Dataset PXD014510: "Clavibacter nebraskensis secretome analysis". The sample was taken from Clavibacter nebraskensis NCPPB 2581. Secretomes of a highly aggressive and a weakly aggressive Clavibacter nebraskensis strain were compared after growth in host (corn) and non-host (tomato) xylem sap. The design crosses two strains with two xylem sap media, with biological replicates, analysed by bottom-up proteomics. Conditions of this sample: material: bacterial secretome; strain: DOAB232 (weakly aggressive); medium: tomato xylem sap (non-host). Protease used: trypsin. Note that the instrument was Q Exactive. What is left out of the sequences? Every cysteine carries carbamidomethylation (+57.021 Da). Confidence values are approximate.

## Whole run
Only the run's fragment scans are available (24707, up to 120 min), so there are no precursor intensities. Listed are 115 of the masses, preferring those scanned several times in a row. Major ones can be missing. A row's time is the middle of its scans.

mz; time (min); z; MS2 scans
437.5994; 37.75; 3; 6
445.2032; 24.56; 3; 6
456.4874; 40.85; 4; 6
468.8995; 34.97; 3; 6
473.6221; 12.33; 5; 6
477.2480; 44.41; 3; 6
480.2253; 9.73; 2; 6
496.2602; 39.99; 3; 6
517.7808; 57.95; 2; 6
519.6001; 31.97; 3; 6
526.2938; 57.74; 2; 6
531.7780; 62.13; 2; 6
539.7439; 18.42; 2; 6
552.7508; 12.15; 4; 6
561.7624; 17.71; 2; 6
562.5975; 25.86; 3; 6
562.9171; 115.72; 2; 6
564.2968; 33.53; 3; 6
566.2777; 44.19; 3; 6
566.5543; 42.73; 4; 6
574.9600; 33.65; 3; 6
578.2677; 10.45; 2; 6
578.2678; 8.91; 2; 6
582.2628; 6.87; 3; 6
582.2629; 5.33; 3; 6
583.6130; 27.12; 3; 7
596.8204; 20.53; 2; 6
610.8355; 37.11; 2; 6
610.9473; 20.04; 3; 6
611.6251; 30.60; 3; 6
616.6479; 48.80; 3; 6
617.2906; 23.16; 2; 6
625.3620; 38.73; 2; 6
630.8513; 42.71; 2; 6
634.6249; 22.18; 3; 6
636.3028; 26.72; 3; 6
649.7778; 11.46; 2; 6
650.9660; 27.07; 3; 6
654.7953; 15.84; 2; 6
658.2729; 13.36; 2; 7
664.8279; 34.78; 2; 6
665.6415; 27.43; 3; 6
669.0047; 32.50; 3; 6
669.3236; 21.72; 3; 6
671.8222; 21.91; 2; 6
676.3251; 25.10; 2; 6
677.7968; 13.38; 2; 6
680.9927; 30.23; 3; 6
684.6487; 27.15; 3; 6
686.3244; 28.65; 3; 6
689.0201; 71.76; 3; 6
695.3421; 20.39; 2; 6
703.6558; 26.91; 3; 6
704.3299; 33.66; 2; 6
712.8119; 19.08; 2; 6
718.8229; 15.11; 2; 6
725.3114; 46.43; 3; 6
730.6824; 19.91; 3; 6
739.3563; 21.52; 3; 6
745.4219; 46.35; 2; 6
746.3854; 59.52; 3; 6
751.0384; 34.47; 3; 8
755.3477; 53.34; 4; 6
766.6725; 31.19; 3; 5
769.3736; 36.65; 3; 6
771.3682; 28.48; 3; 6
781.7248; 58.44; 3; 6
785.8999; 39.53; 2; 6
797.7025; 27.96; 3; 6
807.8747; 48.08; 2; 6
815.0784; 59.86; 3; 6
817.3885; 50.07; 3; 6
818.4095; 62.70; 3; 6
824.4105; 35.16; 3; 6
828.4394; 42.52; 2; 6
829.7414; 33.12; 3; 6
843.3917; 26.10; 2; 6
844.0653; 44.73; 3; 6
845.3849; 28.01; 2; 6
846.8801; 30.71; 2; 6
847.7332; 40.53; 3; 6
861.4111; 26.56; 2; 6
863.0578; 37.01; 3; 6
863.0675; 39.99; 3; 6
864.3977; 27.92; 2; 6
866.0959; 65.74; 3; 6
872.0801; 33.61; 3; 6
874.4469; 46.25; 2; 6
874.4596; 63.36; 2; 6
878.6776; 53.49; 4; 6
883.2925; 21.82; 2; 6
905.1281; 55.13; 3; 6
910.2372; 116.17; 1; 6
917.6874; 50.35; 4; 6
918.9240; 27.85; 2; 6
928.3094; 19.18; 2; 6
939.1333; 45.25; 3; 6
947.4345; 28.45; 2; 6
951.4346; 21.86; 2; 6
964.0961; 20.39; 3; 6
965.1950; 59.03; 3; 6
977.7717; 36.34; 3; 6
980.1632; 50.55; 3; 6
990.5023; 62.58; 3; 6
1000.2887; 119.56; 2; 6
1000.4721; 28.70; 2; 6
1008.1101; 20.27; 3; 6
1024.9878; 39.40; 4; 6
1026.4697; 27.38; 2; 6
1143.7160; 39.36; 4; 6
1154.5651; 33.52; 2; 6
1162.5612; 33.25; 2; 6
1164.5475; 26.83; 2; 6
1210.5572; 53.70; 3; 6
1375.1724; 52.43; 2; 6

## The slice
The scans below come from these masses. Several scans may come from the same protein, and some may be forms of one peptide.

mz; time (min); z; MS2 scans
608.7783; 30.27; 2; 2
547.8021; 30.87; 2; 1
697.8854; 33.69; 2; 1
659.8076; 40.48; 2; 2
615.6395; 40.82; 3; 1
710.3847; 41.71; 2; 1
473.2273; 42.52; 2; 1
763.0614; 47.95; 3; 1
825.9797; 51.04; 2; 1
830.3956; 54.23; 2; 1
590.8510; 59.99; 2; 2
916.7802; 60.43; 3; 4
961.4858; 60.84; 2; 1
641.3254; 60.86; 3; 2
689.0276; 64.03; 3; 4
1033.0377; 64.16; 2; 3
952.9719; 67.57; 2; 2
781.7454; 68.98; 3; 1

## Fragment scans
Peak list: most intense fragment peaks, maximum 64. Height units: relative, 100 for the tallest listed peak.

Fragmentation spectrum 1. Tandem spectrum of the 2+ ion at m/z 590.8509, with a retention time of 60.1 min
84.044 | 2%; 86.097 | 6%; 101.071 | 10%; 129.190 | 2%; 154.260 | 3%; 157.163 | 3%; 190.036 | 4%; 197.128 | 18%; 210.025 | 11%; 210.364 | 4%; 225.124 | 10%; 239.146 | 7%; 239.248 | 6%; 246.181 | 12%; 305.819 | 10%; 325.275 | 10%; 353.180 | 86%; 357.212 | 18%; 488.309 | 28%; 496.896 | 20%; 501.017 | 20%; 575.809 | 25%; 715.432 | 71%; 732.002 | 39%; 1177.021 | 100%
Possible identities:
- [Gln->pyro-Glu]-QIQLNILEVK, 99%
Protein: Small ribosomal subunit protein uS3 (rpsC, A0AAI8ZK66)
Peak annotations:
* 353.180 = b3+
* 715.432 = y6+
* 488.309 = y4+
* 197.128 = a2+
* 357.212 = y3-H2O+
* 246.181 = y2+
* 101.071 = imm. Q
* 225.124 = b2+
* 86.097 = imm. L/I
* 84.044 = a1+

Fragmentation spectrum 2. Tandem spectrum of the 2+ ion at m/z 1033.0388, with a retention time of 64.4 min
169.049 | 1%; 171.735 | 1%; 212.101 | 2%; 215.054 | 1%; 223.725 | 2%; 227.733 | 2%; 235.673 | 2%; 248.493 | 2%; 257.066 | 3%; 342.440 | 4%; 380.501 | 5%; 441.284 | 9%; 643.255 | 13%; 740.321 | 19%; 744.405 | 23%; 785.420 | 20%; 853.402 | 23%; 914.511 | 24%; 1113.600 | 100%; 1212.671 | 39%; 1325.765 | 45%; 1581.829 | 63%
Possible identities:
- NPEAEAQLVAQGIAEQLAGR, 90%
Protein: Small ribosomal subunit protein uS3 (rpsC, A0AAI8ZK66)
Peak annotations:
* 1113.600 = y11+
* 1325.765 = y13+
* 1212.671 = y12+
* 914.511 = y9+
* 853.402 = b8+
* 744.405 = y7+
* 740.321 = b7+
* 212.101 = b2+

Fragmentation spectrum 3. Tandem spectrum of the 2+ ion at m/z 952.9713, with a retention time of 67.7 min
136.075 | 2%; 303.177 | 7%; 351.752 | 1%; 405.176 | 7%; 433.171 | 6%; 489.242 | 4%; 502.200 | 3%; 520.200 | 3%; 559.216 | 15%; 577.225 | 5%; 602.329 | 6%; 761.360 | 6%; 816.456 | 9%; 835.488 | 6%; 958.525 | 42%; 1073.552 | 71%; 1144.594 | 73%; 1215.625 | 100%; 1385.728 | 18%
Possible identities:
- [Gln->pyro-Glu]-QSAYSGLAADAATLLADGAR, 99%
Protein: Conserved secreted protein (CMN_00308, A0AAI8ZG29)
Peak annotations:
* 1215.625 = y13+
* 1144.594 = y12+
* 1073.552 = y11+
* 958.525 = y10+
* 1385.728 = y15+
* 559.216 = b6-H2O+
* 816.456 = y8+
* 303.177 = y3+
* 405.176 = a4+
* 433.171 = b4+
* 761.360 = b8+
* 602.329 = y6+
* 577.225 = b6+
* 489.242 = y5+
* 520.200 = b5+
* 502.200 = b5-H2O+
* 136.075 = imm. Y

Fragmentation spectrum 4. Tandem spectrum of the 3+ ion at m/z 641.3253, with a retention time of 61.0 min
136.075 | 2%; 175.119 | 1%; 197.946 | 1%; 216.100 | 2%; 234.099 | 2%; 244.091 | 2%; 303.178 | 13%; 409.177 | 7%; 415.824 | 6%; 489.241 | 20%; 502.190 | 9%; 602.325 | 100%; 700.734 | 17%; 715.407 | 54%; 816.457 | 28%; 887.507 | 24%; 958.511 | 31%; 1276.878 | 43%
Relative to scan 3, the neutral mass is about 17.03 Da heavier. Shared peaks include scan 3's y3+, y5+, y6+ and y8+.
Possible identities:
- QSAYSGLAADAATLLADGAR, 90%
Protein: Conserved secreted protein (CMN_00308, A0AAI8ZG29)
Peak annotations:
* 602.325 = y6+
* 715.407 = y7+
* 816.457 = y8+
* 489.241 = y5+
* 303.178 = y3+
* 244.091 = int ADG
* 216.100 = b2+
* 136.075 = imm. Y
* 175.119 = y1+

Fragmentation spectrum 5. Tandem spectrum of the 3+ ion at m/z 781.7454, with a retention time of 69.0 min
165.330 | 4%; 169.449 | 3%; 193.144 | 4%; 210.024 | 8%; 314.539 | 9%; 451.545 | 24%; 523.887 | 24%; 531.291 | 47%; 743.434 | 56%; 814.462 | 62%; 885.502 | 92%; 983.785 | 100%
Possible identities:
- LAQVMLDATSAEDLAAVLEQVR, 60%
Protein: Conserved secreted protein (CMN_00308, A0AAI8ZG29), if the peptide is right
Peak annotations:
* 885.502 = y8+
* 814.462 = y7+
* 743.434 = y6+
* 531.291 = y4+

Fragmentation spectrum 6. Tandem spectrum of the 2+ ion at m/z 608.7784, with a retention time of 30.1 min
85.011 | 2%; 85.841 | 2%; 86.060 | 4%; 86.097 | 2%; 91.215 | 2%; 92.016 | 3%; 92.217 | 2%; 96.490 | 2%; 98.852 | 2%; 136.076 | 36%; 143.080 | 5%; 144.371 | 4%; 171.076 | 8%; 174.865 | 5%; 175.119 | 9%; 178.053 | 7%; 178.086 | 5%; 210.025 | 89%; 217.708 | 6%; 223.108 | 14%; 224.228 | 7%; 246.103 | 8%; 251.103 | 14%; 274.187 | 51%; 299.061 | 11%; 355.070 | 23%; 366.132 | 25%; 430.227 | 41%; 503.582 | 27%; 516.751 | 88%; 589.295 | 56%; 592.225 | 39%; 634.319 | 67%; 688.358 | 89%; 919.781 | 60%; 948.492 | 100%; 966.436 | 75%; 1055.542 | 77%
Possible identities:
- YSDYVAEDVR, 99%
Protein: Small ribosomal subunit protein uS3 (rpsC, A0AAI8ZK66)
Peak annotations:
* 688.358 = y6+
* 589.295 = y5+
* 274.187 = y2+
* 136.076 = imm. Y
* 366.132 = b3+
* 223.108 = a2+
* 251.103 = b2+
* 175.119 = y1+

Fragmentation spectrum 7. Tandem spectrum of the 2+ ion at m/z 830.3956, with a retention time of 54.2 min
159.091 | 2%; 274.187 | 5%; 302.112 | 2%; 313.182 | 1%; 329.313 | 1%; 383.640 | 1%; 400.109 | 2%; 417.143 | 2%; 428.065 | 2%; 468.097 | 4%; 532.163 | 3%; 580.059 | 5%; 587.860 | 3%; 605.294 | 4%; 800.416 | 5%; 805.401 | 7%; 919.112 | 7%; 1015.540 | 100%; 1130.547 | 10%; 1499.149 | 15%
Possible identities:
- IDWDDPLTVTDDVR, 90%
Protein: Conserved secreted protein (CMN_00308, A0AAI8ZG29)
Peak annotations:
* 1015.540 = y9+
* 1130.547 = y10+
* 805.401 = y7+
* 274.187 = y2+
* 605.294 = y5+
* 532.163 = int DWDD
* 417.143 = int DWD
* 302.112 = int DW
* 159.091 = imm. W

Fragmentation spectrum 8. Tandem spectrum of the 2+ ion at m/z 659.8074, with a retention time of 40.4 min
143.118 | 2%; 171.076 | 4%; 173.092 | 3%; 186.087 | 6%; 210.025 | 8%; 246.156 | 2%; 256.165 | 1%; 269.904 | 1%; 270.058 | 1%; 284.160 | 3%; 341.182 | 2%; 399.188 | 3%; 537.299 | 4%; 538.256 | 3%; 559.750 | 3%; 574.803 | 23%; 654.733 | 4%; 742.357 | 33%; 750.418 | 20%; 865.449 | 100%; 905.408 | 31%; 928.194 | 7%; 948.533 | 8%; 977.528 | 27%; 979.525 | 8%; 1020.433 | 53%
Possible identities:
- ANIDYGFYEAR, 99%
Protein: Small ribosomal subunit protein uS3 (rpsC, A0AAI8ZK66)
Peak annotations:
* 1020.433 = y8+
* 742.357 = y6+
* 905.408 = y7+
* 186.087 = b2+
* 538.256 = y4+
* 246.156 = y2+

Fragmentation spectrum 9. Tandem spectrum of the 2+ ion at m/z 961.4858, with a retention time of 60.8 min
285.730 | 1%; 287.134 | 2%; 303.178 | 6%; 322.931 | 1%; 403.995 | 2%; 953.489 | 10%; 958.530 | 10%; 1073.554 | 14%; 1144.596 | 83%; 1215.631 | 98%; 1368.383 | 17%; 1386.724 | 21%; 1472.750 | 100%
Against scan 3, this peptide measures about 17.03 Da heavier. Shared peaks include that scan's y3+, y10+, y11+, y12+ and y13+.
Possible identities:
- QSAYSGLAADAATLLADGAR, 90%
Protein: Conserved secreted protein (CMN_00308, A0AAI8ZG29)
Peak annotations:
* 1472.750 = y16+
* 1215.631 = y13+
* 1144.596 = y12+
* 1073.554 = y11+
* 958.530 = y10+
* 303.178 = y3+
* 287.134 = b3+

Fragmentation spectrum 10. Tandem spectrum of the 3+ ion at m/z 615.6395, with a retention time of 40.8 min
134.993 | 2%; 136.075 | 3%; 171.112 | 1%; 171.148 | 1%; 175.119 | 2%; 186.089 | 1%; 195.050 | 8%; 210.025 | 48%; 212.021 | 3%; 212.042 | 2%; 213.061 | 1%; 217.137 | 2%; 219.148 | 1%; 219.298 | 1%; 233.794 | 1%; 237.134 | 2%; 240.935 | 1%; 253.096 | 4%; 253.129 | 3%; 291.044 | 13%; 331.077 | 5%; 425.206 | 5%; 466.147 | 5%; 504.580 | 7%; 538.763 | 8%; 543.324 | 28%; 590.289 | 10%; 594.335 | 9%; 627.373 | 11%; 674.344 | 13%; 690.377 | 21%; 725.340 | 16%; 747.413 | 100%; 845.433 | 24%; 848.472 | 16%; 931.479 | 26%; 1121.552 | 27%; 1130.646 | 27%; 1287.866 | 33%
Possible identities: no confident match

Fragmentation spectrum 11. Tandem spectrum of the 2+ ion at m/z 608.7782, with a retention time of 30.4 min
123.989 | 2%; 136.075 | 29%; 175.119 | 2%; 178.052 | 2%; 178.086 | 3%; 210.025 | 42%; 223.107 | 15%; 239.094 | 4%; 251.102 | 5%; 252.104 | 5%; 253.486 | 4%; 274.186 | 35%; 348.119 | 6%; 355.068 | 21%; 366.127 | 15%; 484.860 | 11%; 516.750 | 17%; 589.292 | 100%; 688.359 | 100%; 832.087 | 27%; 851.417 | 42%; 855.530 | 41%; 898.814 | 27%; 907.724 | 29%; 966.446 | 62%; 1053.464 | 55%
Same precursor as scan 6 and at about the same time. Recurring here: scan 6's b2+, b3+, y1+, y2+, y5+ and y6+.
Possible identities:
- YSDYVAEDVR, 99%
Protein: Small ribosomal subunit protein uS3 (rpsC, A0AAI8ZK66)
Peak annotations:
* 589.292 = y5+
* 688.359 = y6+
* 966.446 = y8+
* 1053.464 = y9+
* 851.417 = y7+
* 274.186 = y2+
* 136.075 = imm. Y
* 223.107 = a2+
* 366.127 = b3+
* 348.119 = b3-H2O+
* 251.102 = b2+
* 175.119 = y1+

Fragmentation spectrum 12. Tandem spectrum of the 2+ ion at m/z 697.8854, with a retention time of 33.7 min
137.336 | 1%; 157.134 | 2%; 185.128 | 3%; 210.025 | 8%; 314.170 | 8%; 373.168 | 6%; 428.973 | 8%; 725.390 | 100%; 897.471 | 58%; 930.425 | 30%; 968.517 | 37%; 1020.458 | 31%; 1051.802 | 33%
Possible identities:
- LAELAATPAGEPVR, 90%
Protein: Conserved secreted protein (CMN_00308, A0AAI8ZG29)
Peak annotations:
* 725.390 = y7+
* 897.471 = y9+
* 968.517 = y10+
* 314.170 = b3+
* 185.128 = b2+
* 157.134 = a2+

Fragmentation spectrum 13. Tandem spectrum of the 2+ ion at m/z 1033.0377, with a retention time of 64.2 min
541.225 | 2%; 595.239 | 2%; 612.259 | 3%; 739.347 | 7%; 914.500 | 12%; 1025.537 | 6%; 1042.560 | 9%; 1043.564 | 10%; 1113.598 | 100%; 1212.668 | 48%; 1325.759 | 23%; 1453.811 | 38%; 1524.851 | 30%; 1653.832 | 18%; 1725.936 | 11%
Same precursor as scan 2 and at about the same time. The peaks in common include that scan's y9+, y11+, y12+ and y13+.
Possible identities:
- NPEAEAQLVAQGIAEQLAGR, 90%
Protein: Small ribosomal subunit protein uS3 (rpsC, A0AAI8ZK66)
Peak annotations:
* 1113.598 = y11+
* 1212.668 = y12+
* 1453.811 = y14+
* 1524.851 = y15+
* 1325.759 = y13+
* 914.500 = y9+
* 1043.564 = y10+ 13C
* 1042.560 = y10+
* 1025.537 = y10-NH3+
* 612.259 = b6+
* 541.225 = b5+
* 595.239 = b6-NH3+

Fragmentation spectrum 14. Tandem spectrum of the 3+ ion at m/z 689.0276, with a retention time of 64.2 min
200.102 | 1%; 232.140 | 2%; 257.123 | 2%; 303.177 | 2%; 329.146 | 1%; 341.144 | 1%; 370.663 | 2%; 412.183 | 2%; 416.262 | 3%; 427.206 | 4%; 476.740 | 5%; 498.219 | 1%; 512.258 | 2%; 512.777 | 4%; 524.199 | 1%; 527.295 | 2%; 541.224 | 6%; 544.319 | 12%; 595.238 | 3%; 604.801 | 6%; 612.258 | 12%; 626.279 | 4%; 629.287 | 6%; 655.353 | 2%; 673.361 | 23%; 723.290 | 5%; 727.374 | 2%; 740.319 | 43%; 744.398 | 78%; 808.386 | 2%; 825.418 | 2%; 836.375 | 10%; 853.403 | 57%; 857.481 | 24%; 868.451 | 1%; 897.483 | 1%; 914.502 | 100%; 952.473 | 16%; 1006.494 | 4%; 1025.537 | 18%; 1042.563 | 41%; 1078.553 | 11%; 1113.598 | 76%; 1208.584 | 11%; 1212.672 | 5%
The same neutral mass as scan 13, at another charge and at about the same time. The peaks in common include that scan's b5+, b6+, y9+, y10+, y11+ and y12+.
Possible identities:
- NPEAEAQLVAQGIAEQLAGR, 99%
Protein: Small ribosomal subunit protein uS3 (rpsC, A0AAI8ZK66)
Peak annotations:
* 914.502 = y9+
* 744.398 = y7+
* 1113.598 = y11+
* 853.403 = b8+
* 740.319 = b7+
* 1042.563 = y10+
* 857.481 = y8+
* 673.361 = y6+
* 1025.537 = y10-NH3+
* 952.473 = b9+
* 544.319 = y5+
* 612.258 = b6+
* 1208.584 = b12+
* 836.375 = b8-NH3+
* 541.224 = b5+
* 723.290 = b7-NH3+
* 1212.672 = y12+
* 626.279 = int PEAEAQ
* 512.777 = y10-H2O++
* 416.262 = y4+
* 595.238 = b6-NH3+
* 303.177 = y3+
* 655.353 = y6-H2O+
* 232.140 = y2+
* 727.374 = y7-NH3+
* 527.295 = y5-NH3+
* 412.183 = b4+
* 257.123 = int AQG
* 897.483 = y9-NH3+
* 200.102 = int AQ
* 341.144 = b3+
* 498.219 = int PEAEA
* 329.146 = int EAQ
* 524.199 = b5-NH3+

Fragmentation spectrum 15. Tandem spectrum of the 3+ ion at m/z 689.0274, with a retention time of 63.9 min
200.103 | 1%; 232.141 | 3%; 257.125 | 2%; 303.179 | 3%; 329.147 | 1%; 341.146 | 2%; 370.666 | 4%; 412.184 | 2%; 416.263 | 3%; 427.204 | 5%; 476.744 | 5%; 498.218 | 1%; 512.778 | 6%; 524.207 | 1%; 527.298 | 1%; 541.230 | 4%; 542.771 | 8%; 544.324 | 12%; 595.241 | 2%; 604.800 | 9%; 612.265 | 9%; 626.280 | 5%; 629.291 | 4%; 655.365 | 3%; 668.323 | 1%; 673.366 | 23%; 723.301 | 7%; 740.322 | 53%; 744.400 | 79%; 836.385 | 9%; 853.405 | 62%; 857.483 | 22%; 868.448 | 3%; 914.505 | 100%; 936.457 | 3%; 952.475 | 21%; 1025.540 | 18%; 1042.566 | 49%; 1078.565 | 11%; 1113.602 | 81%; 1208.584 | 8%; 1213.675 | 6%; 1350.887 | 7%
Same neutral mass as scan 13, at another charge and at about the same time. The peaks in common include scan 13's b5+, b6+, y9+, y10+ and y11+.
Possible identities:
- NPEAEAQLVAQGIAEQLAGR, 99%
Protein: Small ribosomal subunit protein uS3 (rpsC, A0AAI8ZK66)
Peak annotations:
* 914.505 = y9+
* 1113.602 = y11+
* 744.400 = y7+
* 853.405 = b8+
* 740.322 = b7+
* 1042.566 = y10+
* 673.366 = y6+
* 857.483 = y8+
* 952.475 = b9+
* 1025.540 = y10-NH3+
* 544.324 = y5+
* 836.385 = b8-NH3+
* 612.265 = b6+
* 1208.584 = b12+
* 723.301 = b7-NH3+
* 512.778 = y10-H2O++
* 626.280 = int PEAEAQ
* 541.230 = b5+
* 303.179 = y3+
* 232.141 = y2+
* 416.263 = y4+
* 595.241 = b6-NH3+
* 257.125 = int AQG
* 341.146 = b3+
* 412.184 = b4+
* 527.298 = y5-NH3+
* 200.103 = int AQ
* 498.218 = int PEAEA
* 329.147 = int EAQ

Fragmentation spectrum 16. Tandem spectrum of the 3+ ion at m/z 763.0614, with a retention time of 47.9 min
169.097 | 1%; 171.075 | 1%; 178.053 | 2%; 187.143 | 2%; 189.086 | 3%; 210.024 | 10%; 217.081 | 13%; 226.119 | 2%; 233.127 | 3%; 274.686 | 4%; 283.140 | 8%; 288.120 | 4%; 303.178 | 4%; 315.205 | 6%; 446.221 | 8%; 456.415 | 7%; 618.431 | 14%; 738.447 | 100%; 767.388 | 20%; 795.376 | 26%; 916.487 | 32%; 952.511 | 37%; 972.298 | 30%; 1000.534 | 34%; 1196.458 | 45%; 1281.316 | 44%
Possible identities:
- SEAPAFDLNHPEAGIPVGIGPAK, 60%
Protein: Cytochrome c oxidase subunit 1 (ctaD, A0AAI8ZIV6), if the peptide is right
Peak annotations:
* 738.447 = y8+
* 1000.534 = y20++
* 916.487 = y18++
* 217.081 = b2+
* 315.205 = y3+
* 288.120 = b3+
* 189.086 = a2+
* 226.119 = int GPA
* 169.097 = int AP

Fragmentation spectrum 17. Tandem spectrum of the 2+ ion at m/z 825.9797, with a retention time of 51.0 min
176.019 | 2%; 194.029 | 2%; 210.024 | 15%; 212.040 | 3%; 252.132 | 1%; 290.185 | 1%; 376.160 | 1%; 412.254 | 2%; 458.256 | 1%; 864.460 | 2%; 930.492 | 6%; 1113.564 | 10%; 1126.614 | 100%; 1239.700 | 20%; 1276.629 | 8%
Possible identities:
- AAVGLLPVAGGELTVAGR, 60%
Protein: Peptide ABC transporter, ATP-binding protein (CMN_02149, A0AAI8ZJI0), if the peptide is right
Peak annotations:
* 1126.614 = y12+
* 1239.700 = y13+
* 930.492 = y10+
* 412.254 = b5+

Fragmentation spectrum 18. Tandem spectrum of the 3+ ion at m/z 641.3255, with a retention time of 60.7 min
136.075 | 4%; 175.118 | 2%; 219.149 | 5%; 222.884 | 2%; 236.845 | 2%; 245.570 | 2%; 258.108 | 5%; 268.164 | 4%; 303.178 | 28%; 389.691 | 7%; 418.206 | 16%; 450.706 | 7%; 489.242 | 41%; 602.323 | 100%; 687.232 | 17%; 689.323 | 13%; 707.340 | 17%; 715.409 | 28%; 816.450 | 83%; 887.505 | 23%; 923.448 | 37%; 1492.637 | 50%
Same precursor as scan 4 and at about the same time. Shared peaks include scan 4's y1+, y3+, y5+, y6+, y7+ and y8+.
Possible identities:
- QSAYSGLAADAATLLADGAR, 90%
Protein: Conserved secreted protein (CMN_00308, A0AAI8ZG29)
Peak annotations:
* 602.323 = y6+
* 816.450 = y8+
* 489.242 = y5+
* 715.409 = y7+
* 303.178 = y3+
* 887.505 = y9+
* 707.340 = b7+
* 418.206 = y4+
* 689.323 = b7-H2O+
* 258.108 = int AAD
* 136.075 = imm. Y
* 175.118 = y1+

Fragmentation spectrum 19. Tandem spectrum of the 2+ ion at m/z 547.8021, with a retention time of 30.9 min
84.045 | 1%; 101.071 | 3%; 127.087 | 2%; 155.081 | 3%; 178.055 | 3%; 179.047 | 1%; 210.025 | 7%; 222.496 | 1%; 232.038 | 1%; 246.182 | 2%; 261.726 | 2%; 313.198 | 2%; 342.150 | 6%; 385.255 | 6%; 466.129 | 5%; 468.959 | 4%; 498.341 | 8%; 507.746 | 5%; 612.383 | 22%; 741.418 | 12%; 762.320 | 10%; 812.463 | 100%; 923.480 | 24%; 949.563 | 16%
Possible identities:
- GPQAENIRPL, 99%
Protein: Cold shock DNA-binding protein (cspA1, A0AAI8ZIH8)
Peak annotations:
* 812.463 = y7+
* 612.383 = y5+
* 741.418 = y6+
* 498.341 = y4+
* 385.255 = y3+
* 101.071 = imm. Q
* 155.081 = b2+
* 127.087 = a2+
* 84.045 = imm. E-H2O

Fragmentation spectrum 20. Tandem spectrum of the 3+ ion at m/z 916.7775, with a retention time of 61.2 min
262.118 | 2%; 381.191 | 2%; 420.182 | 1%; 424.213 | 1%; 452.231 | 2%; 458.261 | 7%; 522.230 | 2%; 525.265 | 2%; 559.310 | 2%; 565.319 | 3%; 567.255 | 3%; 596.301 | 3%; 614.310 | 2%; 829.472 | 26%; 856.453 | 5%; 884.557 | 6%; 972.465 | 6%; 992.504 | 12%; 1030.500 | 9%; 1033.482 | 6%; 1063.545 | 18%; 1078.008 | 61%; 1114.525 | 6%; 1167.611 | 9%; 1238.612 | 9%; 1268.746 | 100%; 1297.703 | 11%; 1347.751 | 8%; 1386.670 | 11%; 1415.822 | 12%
Possible identities:
- GFGFIAPDNGTADVFAHYSAIATGGYK picked at isotope +1, 90%
Protein: Cold shock DNA-binding protein (cspA1, A0AAI8ZIH8)
Peak annotations:
* 1078.008 = y21++
* 1238.612 = y12+
* 596.301 = y6+
* 262.118 = b3+
* 525.265 = y5+
* 424.213 = y4+

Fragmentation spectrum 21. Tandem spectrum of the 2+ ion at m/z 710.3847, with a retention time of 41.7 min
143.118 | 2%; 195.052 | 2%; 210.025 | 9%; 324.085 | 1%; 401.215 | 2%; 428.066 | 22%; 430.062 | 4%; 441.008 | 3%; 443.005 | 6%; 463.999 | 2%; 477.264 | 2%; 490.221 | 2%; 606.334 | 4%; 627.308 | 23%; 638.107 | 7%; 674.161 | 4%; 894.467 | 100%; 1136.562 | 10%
Possible identities:
- GILGANPGLPEPER, 90%
Protein: Conserved secreted protein (CMN_00308, A0AAI8ZG29)
Peak annotations:
* 894.467 = y8+
* 627.308 = y5+
* 1136.562 = y11+
* 606.334 = b7-NH3+
* 401.215 = y3+
* 143.118 = a2+

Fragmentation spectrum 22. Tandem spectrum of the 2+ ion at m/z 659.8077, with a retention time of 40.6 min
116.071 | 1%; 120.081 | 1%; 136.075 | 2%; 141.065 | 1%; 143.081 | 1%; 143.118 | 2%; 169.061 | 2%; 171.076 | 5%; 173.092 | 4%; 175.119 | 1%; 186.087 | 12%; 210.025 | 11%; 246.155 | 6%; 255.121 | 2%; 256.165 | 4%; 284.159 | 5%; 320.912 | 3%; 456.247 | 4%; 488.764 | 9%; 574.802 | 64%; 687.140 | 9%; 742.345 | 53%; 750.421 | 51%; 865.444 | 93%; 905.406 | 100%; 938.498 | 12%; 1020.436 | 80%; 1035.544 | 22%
The same precursor as scan 8 and at about the same time. The peaks in common include scan 8's b2+, y2+, y6+, y7+ and y8+.
Possible identities:
- ANIDYGFYEAR, 99%
Protein: Small ribosomal subunit protein uS3 (rpsC, A0AAI8ZK66)
Peak annotations:
* 905.406 = y7+
* 1020.436 = y8+
* 742.345 = y6+
* 186.087 = b2+
* 246.155 = y2+
* 136.075 = imm. Y
* 169.061 = b2-NH3+
* 120.081 = imm. F
* 175.119 = y1+

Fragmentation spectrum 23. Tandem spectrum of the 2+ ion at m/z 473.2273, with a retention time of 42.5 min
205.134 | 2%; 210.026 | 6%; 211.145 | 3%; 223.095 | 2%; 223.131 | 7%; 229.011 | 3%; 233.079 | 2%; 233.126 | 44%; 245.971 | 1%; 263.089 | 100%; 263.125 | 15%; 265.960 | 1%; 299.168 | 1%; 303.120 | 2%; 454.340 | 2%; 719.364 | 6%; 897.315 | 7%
Possible identities: not identified

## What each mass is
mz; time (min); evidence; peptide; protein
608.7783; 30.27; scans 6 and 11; YSDYVAEDVR; rpsC
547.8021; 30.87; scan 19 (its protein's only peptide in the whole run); GPQAENIRPL; cspA1 (rests on one peptide)
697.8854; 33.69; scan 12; LAELAATPAGEPVR; Conserved secreted protein (A0AAI8ZG29)
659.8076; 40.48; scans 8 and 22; ANIDYGFYEAR; rpsC
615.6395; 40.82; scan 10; not assigned; -
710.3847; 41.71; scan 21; GILGANPGLPEPER; Conserved secreted protein (A0AAI8ZG29)
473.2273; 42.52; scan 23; not assigned; -
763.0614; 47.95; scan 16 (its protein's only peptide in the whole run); SEAPAFDLNHPEAGIPVGIGPAK (uncertain); ctaD, if the peptide is right (rests on one peptide)
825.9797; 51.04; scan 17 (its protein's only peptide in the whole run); AAVGLLPVAGGELTVAGR (uncertain); Peptide ABC transporter, ATP-binding protein (A0AAI8ZJI0), if the peptide is right (rests on one peptide)
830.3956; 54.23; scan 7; IDWDDPLTVTDDVR; Conserved secreted protein (A0AAI8ZG29)
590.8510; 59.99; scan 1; [Gln->pyro-Glu]-QIQLNILEVK; rpsC
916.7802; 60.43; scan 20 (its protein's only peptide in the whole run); GFGFIAPDNGTADVFAHYSAIATGGYK picked at isotope +1; cspA1 (rests on one peptide)
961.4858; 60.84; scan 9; QSAYSGLAADAATLLADGAR; Conserved secreted protein (A0AAI8ZG29)
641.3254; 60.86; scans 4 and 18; QSAYSGLAADAATLLADGAR; Conserved secreted protein (A0AAI8ZG29)
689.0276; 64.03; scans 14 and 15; NPEAEAQLVAQGIAEQLAGR; rpsC
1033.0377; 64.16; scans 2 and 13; NPEAEAQLVAQGIAEQLAGR; rpsC
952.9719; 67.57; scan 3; [Gln->pyro-Glu]-QSAYSGLAADAATLLADGAR; Conserved secreted protein (A0AAI8ZG29)
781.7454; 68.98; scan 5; LAQVMLDATSAEDLAAVLEQVR (uncertain); Conserved secreted protein (A0AAI8ZG29), if the peptide is right

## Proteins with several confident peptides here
- Scans 1, 2, 6, 8, 11, 13, 14, 15 and 22: 4 peptides of Small ribosomal subunit protein uS3 (rpsC, A0AAI8ZK66). These scans cover residues 33-42, 102-131 and 184-194 of its 265 residues.
- Scans 3, 4, 7, 9, 12, 18 and 21: 4 peptides of Conserved secreted protein (CMN_00308, A0AAI8ZG29). These scans cover residues 233-246, 383-410 and 455-474 of its 475 residues. Scan 5 may belong here too.
- Scans 19 and 20: 2 peptides of Cold shock DNA-binding protein (cspA1, A0AAI8ZIH8). These scans cover residues 14-40 and 58-67 of its 67 residues.